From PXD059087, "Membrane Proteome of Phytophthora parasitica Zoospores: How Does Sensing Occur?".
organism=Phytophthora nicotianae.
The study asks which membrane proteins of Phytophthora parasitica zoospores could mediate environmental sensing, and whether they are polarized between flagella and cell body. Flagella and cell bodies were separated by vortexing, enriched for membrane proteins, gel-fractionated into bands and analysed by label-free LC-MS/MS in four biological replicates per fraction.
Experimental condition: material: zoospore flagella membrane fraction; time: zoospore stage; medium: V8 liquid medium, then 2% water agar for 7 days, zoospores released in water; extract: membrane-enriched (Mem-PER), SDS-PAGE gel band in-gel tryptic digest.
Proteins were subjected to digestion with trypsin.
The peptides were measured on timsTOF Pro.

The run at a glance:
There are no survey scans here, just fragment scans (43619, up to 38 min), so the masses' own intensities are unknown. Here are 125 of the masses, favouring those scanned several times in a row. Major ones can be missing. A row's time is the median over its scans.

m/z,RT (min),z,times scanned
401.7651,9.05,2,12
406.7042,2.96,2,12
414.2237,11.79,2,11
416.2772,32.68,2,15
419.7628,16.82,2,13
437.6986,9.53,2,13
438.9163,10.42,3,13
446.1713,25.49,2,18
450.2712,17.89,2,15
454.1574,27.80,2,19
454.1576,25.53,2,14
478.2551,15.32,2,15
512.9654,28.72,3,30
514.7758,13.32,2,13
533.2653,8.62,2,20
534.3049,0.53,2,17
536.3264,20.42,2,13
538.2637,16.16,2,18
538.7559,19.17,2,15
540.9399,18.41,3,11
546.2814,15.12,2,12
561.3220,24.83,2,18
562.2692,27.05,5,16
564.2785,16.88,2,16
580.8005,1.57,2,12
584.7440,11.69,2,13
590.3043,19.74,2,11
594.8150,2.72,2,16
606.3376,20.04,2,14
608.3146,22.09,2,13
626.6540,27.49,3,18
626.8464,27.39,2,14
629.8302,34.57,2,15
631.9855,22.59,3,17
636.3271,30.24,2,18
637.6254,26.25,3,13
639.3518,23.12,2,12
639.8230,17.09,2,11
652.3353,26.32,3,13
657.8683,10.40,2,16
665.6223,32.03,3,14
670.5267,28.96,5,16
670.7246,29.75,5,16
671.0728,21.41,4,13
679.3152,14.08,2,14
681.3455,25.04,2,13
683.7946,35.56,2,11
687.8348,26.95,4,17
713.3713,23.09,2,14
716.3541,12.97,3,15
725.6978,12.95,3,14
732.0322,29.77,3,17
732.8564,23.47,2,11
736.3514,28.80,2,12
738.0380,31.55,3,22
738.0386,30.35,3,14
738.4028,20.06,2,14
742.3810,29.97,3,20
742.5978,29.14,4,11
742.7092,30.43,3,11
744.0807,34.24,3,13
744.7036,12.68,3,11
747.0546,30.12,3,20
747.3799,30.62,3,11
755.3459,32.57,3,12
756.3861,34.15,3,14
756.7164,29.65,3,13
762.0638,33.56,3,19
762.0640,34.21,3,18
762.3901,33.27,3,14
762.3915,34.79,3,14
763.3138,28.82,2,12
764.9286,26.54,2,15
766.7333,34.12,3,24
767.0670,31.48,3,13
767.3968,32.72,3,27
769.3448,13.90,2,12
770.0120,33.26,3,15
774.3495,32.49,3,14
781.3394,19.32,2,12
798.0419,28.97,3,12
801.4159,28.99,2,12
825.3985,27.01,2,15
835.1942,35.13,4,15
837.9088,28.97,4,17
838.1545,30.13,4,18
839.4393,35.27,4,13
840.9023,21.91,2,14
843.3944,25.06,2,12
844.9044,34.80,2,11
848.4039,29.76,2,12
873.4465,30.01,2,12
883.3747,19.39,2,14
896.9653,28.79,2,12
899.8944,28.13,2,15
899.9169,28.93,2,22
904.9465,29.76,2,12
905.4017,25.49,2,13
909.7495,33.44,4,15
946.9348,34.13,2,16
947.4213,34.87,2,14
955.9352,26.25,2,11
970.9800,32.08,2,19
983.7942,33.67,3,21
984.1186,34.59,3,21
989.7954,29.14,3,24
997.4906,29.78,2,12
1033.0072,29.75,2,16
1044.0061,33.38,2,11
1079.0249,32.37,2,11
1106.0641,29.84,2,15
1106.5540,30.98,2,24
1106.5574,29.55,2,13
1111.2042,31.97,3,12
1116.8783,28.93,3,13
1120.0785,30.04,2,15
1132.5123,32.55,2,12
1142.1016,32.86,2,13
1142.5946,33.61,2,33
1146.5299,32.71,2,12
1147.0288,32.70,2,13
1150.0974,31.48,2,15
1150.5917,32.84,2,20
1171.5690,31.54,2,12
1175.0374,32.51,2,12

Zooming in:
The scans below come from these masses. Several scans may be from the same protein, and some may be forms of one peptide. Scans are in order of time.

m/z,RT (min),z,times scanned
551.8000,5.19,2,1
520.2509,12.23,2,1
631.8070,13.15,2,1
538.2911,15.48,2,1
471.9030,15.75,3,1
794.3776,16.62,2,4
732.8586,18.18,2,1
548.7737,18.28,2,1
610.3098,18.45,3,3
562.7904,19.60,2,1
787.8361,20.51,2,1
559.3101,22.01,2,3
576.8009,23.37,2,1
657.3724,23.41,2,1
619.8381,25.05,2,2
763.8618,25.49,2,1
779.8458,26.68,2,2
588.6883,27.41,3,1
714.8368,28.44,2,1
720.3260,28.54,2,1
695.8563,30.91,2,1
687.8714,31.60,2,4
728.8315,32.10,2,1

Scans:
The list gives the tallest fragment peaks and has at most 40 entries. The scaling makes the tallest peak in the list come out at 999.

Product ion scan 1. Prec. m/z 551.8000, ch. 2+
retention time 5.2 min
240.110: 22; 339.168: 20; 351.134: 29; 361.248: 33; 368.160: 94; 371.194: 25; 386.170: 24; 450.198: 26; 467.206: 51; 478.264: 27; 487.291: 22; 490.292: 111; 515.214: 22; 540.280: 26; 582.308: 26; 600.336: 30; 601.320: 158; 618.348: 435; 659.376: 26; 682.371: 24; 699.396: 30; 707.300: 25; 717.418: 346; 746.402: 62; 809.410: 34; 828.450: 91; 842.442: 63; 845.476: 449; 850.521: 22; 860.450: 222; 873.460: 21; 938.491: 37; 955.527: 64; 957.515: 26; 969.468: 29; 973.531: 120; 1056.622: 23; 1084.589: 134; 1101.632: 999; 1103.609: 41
Sequence: EQQVQELTK - probable, 90%
Assignments:
361.248  y3
368.160  b3-18
371.194  QEL internal
386.170  b3
478.264  y8-18(2+)
490.292  y4
600.336  y5-18
601.320  y5-17
618.348  y5
717.418  y6
828.450  y7-17
845.476  y7
955.527  y8-18
973.531  y8

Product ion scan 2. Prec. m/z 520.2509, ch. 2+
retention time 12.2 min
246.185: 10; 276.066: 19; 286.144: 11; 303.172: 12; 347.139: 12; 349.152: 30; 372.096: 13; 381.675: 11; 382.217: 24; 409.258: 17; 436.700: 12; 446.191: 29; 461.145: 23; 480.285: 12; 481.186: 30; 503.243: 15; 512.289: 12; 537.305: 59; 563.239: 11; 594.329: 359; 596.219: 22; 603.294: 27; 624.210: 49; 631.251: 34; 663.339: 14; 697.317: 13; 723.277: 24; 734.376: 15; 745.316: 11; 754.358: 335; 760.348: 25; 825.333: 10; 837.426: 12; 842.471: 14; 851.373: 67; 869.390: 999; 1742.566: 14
Sequence: GLDC[+57.0215]GGAYVK - secure, 99%
Assignments:
246.185  y2
276.066  DC[+57.0215] internal
286.144  b3
349.152  GGAY internal
480.285  y4
537.305  y5
594.329  y6
631.251  b7
754.358  y7
851.373  y8-18
869.390  y8

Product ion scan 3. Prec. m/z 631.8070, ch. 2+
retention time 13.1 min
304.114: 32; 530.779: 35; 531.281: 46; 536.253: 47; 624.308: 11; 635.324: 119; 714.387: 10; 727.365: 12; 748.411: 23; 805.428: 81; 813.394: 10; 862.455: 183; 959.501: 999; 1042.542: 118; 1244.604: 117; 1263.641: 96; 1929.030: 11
Sequence: SDTPGGIVTC[+57.0215]GAK - secure, 99%
Assignments:
304.114  b3
530.779  y11(2+)
531.281  y11(2+) iso1
536.253  y5
635.324  y6
727.365  b8
748.411  y7
805.428  y8
862.455  y9
959.501  y10
1042.542  y11-18

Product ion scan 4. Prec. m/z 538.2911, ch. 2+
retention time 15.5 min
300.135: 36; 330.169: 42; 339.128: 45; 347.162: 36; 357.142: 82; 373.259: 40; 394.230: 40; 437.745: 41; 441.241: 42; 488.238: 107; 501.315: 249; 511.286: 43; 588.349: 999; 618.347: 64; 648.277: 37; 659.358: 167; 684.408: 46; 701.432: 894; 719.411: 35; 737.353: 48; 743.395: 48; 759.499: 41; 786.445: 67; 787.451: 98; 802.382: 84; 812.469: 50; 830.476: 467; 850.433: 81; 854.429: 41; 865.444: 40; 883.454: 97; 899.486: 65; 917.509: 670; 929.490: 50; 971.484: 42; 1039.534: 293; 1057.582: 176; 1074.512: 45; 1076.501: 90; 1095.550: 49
Sequence: GTSELSQVVR - secure, 99%
Assignments:
330.169  SEL internal
357.142  b4-18
373.259  y3
488.238  b5
501.315  y4
588.349  y5
684.408  y6-17
701.432  y6
812.469  y7-18
830.476  y7
883.454  b9-18
917.509  y8

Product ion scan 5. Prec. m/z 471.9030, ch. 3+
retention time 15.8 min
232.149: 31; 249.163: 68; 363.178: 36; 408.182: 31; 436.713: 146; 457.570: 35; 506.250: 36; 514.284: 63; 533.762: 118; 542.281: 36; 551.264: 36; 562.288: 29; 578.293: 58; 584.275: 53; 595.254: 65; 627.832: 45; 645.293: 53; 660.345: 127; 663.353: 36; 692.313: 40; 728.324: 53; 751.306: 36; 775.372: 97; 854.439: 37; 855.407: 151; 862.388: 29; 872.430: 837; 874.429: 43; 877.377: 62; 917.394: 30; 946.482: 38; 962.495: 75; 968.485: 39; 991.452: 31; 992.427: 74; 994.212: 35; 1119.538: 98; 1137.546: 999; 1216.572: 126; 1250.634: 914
Sequence: YLAGHPDVNWNK - secure, 99%
Assignments:
249.163  a2
363.178  AGHP internal
436.713  y7(2+)
533.762  y9(2+)
542.281  b5
660.345  y5
775.372  y6
855.407  y7-17
872.430  y7
1119.538  y10-18
1137.546  y10
1250.634  y11

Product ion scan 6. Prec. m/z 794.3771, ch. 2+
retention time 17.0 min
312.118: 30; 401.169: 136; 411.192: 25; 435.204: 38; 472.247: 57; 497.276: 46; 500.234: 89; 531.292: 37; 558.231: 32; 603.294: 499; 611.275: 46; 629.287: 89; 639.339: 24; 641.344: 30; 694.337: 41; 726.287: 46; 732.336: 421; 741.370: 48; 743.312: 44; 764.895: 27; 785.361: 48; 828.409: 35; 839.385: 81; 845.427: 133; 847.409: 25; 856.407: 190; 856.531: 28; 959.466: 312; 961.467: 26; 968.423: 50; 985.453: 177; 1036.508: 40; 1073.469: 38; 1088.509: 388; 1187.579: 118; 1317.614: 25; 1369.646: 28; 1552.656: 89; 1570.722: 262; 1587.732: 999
Sequence: AEAEVENLEPAC[+57.0215]GAK - secure, 99%
Assignments:
401.169  b4
435.204  y4
500.234  b5
603.294  y6
611.275  b6-18
629.287  b6
694.337  y13(2+)
732.336  y7
785.361  prec-18(2+)
828.409  a8
839.385  b8-17
845.427  y8
856.407  b8
959.466  y9
968.423  b9-17
985.453  b9
1088.509  y10
1187.579  y11
1369.646  y13-18
1587.732  prec

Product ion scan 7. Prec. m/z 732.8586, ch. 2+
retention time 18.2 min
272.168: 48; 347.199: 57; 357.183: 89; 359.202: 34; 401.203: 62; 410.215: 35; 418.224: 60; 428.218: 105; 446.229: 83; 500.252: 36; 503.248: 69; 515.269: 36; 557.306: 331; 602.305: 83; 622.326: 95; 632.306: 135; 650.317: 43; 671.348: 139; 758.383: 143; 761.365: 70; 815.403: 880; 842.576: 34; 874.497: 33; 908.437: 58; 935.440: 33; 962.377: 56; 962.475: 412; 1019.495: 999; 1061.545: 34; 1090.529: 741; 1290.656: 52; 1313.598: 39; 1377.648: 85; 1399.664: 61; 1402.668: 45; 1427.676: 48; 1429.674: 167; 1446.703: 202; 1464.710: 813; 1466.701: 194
Sequence: SSSIAGFGSNPTSPR - secure, 99%
Assignments:
272.168  y2
357.183  b4-18
359.202  y3
428.218  b5-18
446.229  b5
503.248  b6
557.306  y5
602.305  y12(2+)
622.326  a7
632.306  b7-18
650.317  b7
671.348  y6
758.383  y7
815.403  y8
962.475  y9
1019.495  y10
1090.529  y11
1290.656  y13
1464.710  prec

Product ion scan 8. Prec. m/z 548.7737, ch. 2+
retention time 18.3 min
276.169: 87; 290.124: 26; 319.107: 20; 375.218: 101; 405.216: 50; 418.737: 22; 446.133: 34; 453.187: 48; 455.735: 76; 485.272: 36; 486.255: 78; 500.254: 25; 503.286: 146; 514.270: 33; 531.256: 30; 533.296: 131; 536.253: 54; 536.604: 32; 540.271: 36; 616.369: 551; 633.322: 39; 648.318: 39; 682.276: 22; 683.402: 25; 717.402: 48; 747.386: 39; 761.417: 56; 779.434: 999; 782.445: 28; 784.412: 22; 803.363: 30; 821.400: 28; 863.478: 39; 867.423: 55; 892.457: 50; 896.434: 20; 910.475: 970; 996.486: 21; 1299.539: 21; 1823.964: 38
Sequence: GEMYIQVEK - secure, 99%
Assignments:
405.216  YIQ internal
455.735  y7(2+)
485.272  y4-18
486.255  y4-17
503.286  y4
536.253  MYIQ internal
616.369  y5
761.417  y6-18
779.434  y6
821.400  b7
892.457  y7-18
910.475  y7

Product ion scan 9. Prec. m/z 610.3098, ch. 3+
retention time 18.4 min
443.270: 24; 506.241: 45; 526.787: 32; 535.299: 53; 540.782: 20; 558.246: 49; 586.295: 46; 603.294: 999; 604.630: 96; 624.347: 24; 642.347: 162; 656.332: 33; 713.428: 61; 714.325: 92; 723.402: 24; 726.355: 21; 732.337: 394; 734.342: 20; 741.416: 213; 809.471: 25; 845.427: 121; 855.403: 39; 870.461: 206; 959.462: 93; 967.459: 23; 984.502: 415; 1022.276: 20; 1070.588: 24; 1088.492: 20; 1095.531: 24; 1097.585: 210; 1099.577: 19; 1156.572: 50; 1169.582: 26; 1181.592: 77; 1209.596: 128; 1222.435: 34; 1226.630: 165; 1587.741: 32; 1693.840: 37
Compared with scan 6, the neutral mass is about 241.17 Da heavier. The peaks in common include that scan's y6, y7, y8 and y9. Shifted by that mass: that scan's b4 to 642.347 (b6 here), b5 to 741.416 (b7 here), b6 to 870.461 (b8 here), b8 to 1097.585 (b10 here), b9 to 1226.630 (b11 here).
Sequence: LKAEAEVENLEPAC[+57.0215]GAK - secure, 99%
Assignments:
506.241  y5
540.782  b10-17(2+)
603.294  y6
604.630  prec-17(3+)
642.347  b6
714.325  y7-18
723.402  b7-18
732.337  y7
741.416  b7
845.427  y8
870.461  b8
959.462  y9
984.502  b9
1097.585  b10
1209.596  b11-17
1226.630  b11
1587.741  y15

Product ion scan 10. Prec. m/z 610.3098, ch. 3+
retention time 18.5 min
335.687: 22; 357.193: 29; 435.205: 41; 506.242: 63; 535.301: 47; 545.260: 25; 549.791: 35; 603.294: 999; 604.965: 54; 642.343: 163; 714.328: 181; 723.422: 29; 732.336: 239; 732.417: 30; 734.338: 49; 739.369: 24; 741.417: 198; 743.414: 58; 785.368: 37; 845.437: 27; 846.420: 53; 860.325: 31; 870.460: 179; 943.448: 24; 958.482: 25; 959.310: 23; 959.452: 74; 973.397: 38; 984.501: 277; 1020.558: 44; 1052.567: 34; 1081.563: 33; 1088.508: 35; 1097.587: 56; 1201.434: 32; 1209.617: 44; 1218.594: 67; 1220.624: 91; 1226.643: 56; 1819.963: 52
Same precursor as scan 9 and at about the same time. The peaks in common include scan 9's b7, b8, b9, b10, b11, y5, y6 and y7.
Sequence: LKAEAEVENLEPAC[+57.0215]GAK - secure, 99%
Assignments:
435.205  y4
506.242  y5
603.294  y6
642.343  b6
714.328  y7-18
732.336  y7
741.417  b7
785.368  y15-18(2+)
870.460  b8
984.501  b9
1088.508  y10
1097.587  b10
1209.617  b11-17
1226.643  b11

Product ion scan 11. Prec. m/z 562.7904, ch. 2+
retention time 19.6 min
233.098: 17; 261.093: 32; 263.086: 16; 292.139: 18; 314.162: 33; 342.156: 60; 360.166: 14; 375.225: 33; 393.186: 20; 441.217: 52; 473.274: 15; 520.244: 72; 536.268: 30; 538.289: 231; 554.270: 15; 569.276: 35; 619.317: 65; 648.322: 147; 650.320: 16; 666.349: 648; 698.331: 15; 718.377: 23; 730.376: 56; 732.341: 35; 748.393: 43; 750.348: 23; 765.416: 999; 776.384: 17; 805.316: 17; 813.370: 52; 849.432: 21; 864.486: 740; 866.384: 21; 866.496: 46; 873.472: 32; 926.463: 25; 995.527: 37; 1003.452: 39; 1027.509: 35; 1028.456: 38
Sequence: EMVVQYEVK - secure, 99%
Assignments:
233.098  a2
261.093  b2
375.225  y3
441.217  b4-18
520.244  VQYE internal
538.289  y4
554.270  prec-17(2+)
569.276  b5-18
666.349  y5
732.341  b6-18
748.393  y6-17
750.348  b6
765.416  y6
864.486  y7
995.527  y8

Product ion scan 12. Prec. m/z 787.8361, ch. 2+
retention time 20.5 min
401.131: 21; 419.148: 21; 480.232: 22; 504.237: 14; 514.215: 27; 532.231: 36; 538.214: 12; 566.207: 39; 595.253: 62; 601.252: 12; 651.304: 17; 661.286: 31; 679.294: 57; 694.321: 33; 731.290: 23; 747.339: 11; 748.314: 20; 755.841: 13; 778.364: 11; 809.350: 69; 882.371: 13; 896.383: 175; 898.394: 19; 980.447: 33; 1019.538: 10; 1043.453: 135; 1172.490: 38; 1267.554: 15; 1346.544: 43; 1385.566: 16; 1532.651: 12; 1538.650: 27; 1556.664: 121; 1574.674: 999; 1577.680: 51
Sequence: IDSSEFSDVDAM[+15.9949]SR - secure, 99%
Assignments:
480.232  y4
514.215  b5-18
532.231  b5
595.253  y5
651.304  a6
661.286  b6-18
679.294  b6
694.321  y6
731.290  y13(2+)
748.314  b7-18
755.841  prec-64(2+)
809.350  y7
896.383  y8
1043.453  y9
1172.490  y10
1346.544  y12
1574.674  prec

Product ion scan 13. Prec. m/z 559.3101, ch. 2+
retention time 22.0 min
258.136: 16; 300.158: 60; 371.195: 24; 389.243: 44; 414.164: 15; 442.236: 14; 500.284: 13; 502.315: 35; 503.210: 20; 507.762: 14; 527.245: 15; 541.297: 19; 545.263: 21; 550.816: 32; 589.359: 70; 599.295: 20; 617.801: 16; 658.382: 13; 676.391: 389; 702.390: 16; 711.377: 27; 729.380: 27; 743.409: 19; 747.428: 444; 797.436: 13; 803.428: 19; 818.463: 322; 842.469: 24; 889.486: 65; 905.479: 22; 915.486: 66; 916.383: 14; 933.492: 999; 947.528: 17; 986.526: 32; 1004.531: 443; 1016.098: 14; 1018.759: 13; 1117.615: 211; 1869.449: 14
Sequence: LADAASSILEK - secure, 99%
Assignments:
300.158  b3
371.195  b4
389.243  y3
442.236  b5
589.359  y5
658.382  y6-18
676.391  y6
711.377  b8-18
729.380  b8
747.428  y7
818.463  y8
842.469  b9
915.486  y9-18
933.492  y9
986.526  y10-18
1004.531  y10
1117.615  prec

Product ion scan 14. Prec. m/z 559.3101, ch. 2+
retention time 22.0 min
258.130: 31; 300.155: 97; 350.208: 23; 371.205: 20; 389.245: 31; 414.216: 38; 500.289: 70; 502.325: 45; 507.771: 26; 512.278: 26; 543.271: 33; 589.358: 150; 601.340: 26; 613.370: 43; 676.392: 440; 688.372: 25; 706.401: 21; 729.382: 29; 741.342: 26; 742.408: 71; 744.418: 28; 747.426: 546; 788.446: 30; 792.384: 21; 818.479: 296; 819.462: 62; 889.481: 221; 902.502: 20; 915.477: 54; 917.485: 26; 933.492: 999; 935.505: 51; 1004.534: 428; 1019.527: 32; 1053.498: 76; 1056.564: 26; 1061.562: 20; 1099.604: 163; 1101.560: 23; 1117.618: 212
Same precursor as scan 13 and at about the same time. Shared peaks include scan 13's b3, b8, y3, y5, y6, y7, y9 and y10.
Sequence: LADAASSILEK - secure, 99%
Assignments:
300.155  b3
389.245  y3
502.325  y4
589.358  y5
676.392  y6
729.382  b8
747.426  y7
915.477  y9-18
933.492  y9
1004.534  y10
1117.618  prec

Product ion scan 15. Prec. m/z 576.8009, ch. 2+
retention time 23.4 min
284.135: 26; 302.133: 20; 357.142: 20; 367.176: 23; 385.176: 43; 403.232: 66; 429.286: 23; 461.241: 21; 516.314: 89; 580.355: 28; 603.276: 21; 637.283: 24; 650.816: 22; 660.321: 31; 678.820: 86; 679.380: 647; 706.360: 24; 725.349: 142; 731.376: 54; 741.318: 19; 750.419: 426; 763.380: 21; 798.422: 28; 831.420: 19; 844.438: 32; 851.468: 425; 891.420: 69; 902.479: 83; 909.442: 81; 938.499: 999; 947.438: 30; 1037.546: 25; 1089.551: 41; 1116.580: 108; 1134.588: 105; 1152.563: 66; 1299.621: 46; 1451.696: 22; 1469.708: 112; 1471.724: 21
Sequence: DVSTAYLVER - secure, 99%
Assignments:
302.133  b3
385.176  b4-18
403.232  y3
461.241  y8-17(2+)
516.314  y4
637.283  b6
679.380  y5
750.419  y6
831.420  b8-18
851.468  y7
938.499  y8

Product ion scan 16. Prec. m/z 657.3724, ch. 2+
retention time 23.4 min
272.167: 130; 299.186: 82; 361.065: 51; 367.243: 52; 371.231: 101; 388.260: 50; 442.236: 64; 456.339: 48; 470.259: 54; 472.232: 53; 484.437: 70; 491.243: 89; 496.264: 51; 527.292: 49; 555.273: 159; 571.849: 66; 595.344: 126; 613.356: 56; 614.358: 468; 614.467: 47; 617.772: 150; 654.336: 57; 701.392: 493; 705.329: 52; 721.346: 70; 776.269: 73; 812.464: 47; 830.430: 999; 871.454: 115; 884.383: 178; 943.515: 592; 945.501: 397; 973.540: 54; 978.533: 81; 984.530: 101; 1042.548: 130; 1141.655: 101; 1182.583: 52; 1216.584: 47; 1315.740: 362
Sequence: TAVVLESPELQK - secure, 99%
Assignments:
272.167  b3
371.231  b4
388.260  y3
595.344  b6-18
613.356  b6
614.358  y5
701.392  y6
830.430  y7
943.515  y8
1141.655  y10

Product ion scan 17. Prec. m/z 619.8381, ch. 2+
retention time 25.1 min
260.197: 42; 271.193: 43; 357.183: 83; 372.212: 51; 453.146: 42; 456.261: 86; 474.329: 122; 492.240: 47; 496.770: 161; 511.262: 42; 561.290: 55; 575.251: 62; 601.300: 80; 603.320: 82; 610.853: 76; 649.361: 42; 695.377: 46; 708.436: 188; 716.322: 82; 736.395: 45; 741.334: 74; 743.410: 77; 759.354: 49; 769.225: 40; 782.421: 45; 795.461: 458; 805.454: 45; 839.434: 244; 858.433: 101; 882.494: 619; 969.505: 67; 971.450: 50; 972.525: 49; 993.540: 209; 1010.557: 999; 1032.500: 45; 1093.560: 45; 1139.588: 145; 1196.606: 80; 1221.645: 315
Sequence: VEQSSSFTLLK - secure, 99%
Assignments:
260.197  y2
357.183  b3
474.329  y4
496.770  y9-18(2+)
561.290  y10-18(2+)
708.436  y6
795.461  y7
882.494  y8
993.540  y9-17
1010.557  y9
1139.588  y10

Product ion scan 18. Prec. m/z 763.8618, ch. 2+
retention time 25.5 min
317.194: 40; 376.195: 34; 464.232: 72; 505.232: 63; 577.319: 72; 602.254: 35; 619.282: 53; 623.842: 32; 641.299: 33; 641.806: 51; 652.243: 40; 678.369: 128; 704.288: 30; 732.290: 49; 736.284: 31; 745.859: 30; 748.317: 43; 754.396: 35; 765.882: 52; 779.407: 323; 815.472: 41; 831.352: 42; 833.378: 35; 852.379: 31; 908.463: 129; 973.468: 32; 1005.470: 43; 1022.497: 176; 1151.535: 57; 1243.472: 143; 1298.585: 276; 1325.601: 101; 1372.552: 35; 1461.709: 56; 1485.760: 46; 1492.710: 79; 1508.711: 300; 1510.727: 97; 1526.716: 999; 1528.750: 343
Sequence: IDFENETTLM[+15.9949]AAR - secure, 99%
Assignments:
317.194  y3
464.232  y4
505.232  b4
577.319  y5
602.254  b5-17
619.282  b5
641.299  y11-17(2+)
641.806  y11-17(2+) iso1
678.369  y6
748.317  b6
779.407  y7
831.352  b7-18
908.463  y8
1005.470  y9-17
1022.497  y9
1151.535  y10
1298.585  y11
1526.716  prec

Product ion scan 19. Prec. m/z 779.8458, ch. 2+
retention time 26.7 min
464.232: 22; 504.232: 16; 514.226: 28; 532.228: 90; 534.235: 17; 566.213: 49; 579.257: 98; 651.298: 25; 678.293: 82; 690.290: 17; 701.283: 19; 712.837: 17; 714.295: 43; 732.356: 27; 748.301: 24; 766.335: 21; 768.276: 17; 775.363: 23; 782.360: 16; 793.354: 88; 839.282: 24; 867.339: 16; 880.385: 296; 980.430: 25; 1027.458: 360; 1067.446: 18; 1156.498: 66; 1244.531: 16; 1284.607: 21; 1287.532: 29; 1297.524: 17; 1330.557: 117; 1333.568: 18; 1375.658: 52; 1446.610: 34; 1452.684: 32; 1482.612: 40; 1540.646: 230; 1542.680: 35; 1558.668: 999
Against scan 12, the neutral mass is about 15.98 Da lighter. Recurring here: that scan's b5. Moved by the same mass: that scan's y7 to 793.354, y8 to 880.385, y9 to 1027.458, y10 to 1156.498, y12 to 1330.557.
Sequence: IDSSEFSDVDAMSR - secure, 99%
Assignments:
464.232  y4
504.232  a5
514.226  y9(2+)
532.228  b5
579.257  y5
714.295  y13-18(2+)
766.335  b7
793.354  y7
880.385  y8
980.430  b9
1027.458  y9
1156.498  y10
1297.524  b12
1330.557  y12
1558.668  prec

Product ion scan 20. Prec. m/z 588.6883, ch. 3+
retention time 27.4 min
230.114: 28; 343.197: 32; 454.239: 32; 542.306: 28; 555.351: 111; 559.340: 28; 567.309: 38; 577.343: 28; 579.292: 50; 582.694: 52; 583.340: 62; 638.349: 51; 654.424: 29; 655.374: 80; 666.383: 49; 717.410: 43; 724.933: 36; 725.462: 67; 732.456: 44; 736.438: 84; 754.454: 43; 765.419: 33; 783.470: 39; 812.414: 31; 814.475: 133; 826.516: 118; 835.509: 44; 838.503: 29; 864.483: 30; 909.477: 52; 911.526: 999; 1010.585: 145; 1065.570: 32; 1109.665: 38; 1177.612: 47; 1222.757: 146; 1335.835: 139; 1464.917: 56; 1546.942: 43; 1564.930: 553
Sequence: AQTQLLVVPPVKDEVK - probable, 90%
Assignments:
230.114  QT internal
542.306  b5
638.349  b6-17
655.374  b6
717.410  y6
732.456  y13(2+)
736.438  b7-18
754.454  b7
814.475  y7
835.509  b8-18
838.503  y15-17(2+)
911.526  y8
1010.585  y9
1109.665  y10
1222.757  y11
1335.835  y12
1546.942  y14-18
1564.930  y14

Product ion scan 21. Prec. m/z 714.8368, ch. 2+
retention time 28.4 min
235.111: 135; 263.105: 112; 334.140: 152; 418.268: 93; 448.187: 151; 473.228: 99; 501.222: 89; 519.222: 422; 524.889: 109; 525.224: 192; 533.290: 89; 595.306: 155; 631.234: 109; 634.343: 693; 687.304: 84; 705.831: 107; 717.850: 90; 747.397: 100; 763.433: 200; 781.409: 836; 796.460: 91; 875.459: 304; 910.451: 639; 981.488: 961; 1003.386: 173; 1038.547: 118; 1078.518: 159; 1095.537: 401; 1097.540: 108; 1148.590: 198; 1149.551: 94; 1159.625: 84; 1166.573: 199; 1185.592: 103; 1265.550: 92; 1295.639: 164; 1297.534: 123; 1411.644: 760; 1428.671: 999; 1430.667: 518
Sequence: DFANAEFTDAVTK - secure, 99%
Assignments:
235.111  a2
263.105  b2
334.140  b3
418.268  y4
448.187  b4
519.222  b5
533.290  y5
631.234  b6-17
634.343  y6
705.831  prec-18(2+)
781.409  y7
910.451  y8
981.488  y9
1078.518  y10-17
1095.537  y10
1149.551  y11-17
1166.573  y11
1265.550  b12-17
1295.639  y12-18
1428.671  prec

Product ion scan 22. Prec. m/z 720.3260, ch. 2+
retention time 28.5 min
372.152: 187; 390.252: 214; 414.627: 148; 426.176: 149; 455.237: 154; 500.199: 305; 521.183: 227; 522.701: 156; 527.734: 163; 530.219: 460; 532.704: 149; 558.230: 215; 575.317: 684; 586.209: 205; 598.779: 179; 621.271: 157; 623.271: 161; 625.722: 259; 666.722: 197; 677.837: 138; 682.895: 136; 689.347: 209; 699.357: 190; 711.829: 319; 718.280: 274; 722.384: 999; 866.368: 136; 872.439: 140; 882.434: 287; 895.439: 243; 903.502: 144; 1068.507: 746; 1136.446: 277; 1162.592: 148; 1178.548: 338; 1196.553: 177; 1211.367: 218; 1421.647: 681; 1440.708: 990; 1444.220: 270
Sequence: NEQWC[+57.0215]FGETLR - secure, 99%
Assignments:
372.152  b3
558.230  b4
575.317  y5
598.779  y9(2+)
722.384  y6
1068.507  y8
1178.548  y9-18
1196.553  y9

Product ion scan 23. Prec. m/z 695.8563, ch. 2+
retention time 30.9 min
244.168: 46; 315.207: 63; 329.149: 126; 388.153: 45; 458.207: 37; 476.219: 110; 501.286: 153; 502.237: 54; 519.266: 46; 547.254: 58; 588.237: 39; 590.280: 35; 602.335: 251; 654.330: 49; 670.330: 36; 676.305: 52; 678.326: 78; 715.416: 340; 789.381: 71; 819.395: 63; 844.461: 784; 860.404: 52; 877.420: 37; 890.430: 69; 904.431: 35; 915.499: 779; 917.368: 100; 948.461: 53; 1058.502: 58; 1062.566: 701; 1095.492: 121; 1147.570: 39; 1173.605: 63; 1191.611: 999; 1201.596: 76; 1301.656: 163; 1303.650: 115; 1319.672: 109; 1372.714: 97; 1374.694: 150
Sequence: AQEFAELTWAPK - secure, 99%
Assignments:
244.168  y2
315.207  y3
329.149  b3
458.207  b4-18
476.219  b4
501.286  y4
547.254  b5
602.335  y5
676.305  b6
715.416  y6
789.381  b7
844.461  y7
890.430  b8
915.499  y8
1058.502  b9-18
1062.566  y9
1173.605  y10-18
1191.611  y10
1301.656  y11-18
1319.672  y11

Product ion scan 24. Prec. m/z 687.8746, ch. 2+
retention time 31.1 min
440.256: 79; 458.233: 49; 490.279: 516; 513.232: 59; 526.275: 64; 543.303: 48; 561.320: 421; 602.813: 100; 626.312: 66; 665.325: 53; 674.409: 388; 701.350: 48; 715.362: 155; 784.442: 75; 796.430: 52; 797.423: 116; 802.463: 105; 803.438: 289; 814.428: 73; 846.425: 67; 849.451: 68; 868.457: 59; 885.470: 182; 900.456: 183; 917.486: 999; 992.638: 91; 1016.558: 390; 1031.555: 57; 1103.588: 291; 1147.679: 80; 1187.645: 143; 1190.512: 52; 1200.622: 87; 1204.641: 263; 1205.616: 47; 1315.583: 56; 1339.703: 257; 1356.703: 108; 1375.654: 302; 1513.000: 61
Sequence: GITSVDQLAPAFR - secure, 99%
Assignments:
440.256  b5-18
490.279  y4
561.320  y5
602.813  y11(2+)
674.409  y6
701.350  b7
796.430  b8-18
802.463  y7
814.428  b8
868.457  b9-17
885.470  b9
900.456  y8-17
917.486  y8
1016.558  y9
1103.588  y10
1200.622  b12
1204.641  y11

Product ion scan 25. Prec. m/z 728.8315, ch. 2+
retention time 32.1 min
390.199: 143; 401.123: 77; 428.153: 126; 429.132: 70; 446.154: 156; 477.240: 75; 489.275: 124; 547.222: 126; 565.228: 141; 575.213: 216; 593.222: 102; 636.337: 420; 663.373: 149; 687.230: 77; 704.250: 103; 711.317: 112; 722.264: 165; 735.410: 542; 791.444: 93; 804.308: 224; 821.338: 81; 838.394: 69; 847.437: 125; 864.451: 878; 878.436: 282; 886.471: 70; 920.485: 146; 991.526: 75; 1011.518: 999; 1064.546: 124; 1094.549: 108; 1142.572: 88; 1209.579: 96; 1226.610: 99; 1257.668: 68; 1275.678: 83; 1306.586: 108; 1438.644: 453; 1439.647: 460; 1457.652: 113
Sequence: DDNTFEVFVDQK - secure, 99%
Assignments:
390.199  y3
429.132  b4-17
446.154  b4
477.240  TFEV internal
489.275  y4
565.228  a5
575.213  b5-18
593.222  b5
636.337  y5
704.250  b6-18
722.264  b6
735.410  y6
804.308  b7-17
821.338  b7
864.451  y7
1011.518  y8
1094.549  y9-18
1209.579  y10-17
1226.610  y10

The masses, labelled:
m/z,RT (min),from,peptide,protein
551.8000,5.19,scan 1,EQQVQELTK,Calnexin (W2GB85)
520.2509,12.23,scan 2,GLDC[+57.0215]GGAYVK,Calnexin (W2GB85)
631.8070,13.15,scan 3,SDTPGGIVTC[+57.0215]GAK,Uncharacterized protein (W2NBC3)
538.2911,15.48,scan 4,GTSELSQVVR,FYVE-type domain-containing protein (W2IWE7)
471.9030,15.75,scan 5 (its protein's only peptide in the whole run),YLAGHPDVNWNK,Uncharacterized protein (W2N2Q7) (rests on one peptide)
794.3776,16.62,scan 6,AEAEVENLEPAC[+57.0215]GAK,Uncharacterized protein (W2NBC3)
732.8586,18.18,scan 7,SSSIAGFGSNPTSPR,Uncharacterized protein (W2NBC3)
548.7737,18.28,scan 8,GEMYIQVEK,Uncharacterized protein (W2NBC3)
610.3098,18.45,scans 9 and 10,LKAEAEVENLEPAC[+57.0215]GAK,Uncharacterized protein (W2NBC3)
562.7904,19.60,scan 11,EMVVQYEVK,Calnexin (W2GB85)
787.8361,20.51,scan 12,IDSSEFSDVDAM[+15.9949]SR,Uncharacterized protein (W2NBC3)
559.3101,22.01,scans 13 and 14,LADAASSILEK,FYVE-type domain-containing protein (W2IWE7)
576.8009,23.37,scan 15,DVSTAYLVER,FYVE-type domain-containing protein (W2IWE7)
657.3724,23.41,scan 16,TAVVLESPELQK,Dolichyl-diphosphooligosaccharide--protein glycosyltransferase 48 kDa subunit (A0A0W8DG66)
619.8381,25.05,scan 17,VEQSSSFTLLK,FYVE-type domain-containing protein (W2IWE7)
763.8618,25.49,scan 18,IDFENETTLM[+15.9949]AAR,Uncharacterized protein (W2NZQ0)
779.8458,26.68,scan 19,IDSSEFSDVDAMSR,Uncharacterized protein (W2NBC3)
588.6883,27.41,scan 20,AQTQLLVVPPVKDEVK,Uncharacterized protein (W2NBC3)
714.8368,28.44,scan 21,DFANAEFTDAVTK,Dolichyl-diphosphooligosaccharide--protein glycosyltransferase 48 kDa subunit (A0A0W8DG66)
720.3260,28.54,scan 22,NEQWC[+57.0215]FGETLR,FYVE-type domain-containing protein (W2IWE7)
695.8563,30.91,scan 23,AQEFAELTWAPK,Calnexin (W2GB85)
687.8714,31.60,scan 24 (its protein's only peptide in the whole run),GITSVDQLAPAFR,Kinase (W2KM76) (rests on one peptide)
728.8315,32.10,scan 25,DDNTFEVFVDQK,Calnexin (W2GB85)

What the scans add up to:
- Scans 1, 2, 11, 23 and 25: 5 peptides of Calnexin (L915_14727, W2GB85). These scans cover residues 47-55, 134-142, 146-155, 230-241 and 433-444 of its 557 residues.
- Scans 3, 6, 7, 8, 9, 10, 12, 19 and 20: 7 peptides of Uncharacterized protein (L914_09155, W2NBC3). These scans cover residues 103-118, 184-192, 234-246, 299-327 and 540-556 of its 560 residues.
- Scans 4, 13, 14, 15, 17 and 22: 5 peptides of FYVE-type domain-containing protein (L916_10662, W2IWE7). These scans cover residues 106-116, 197-207, 248-257, 300-309 and 710-720 of its 755 residues.
- Scans 16 and 21: 2 peptides of Dolichyl-diphosphooligosaccharide--protein glycosyltransferase 48 kDa subunit (AM587_10008286, A0A0W8DG66). These scans cover residues 24-35 and 254-266 of its 448 residues.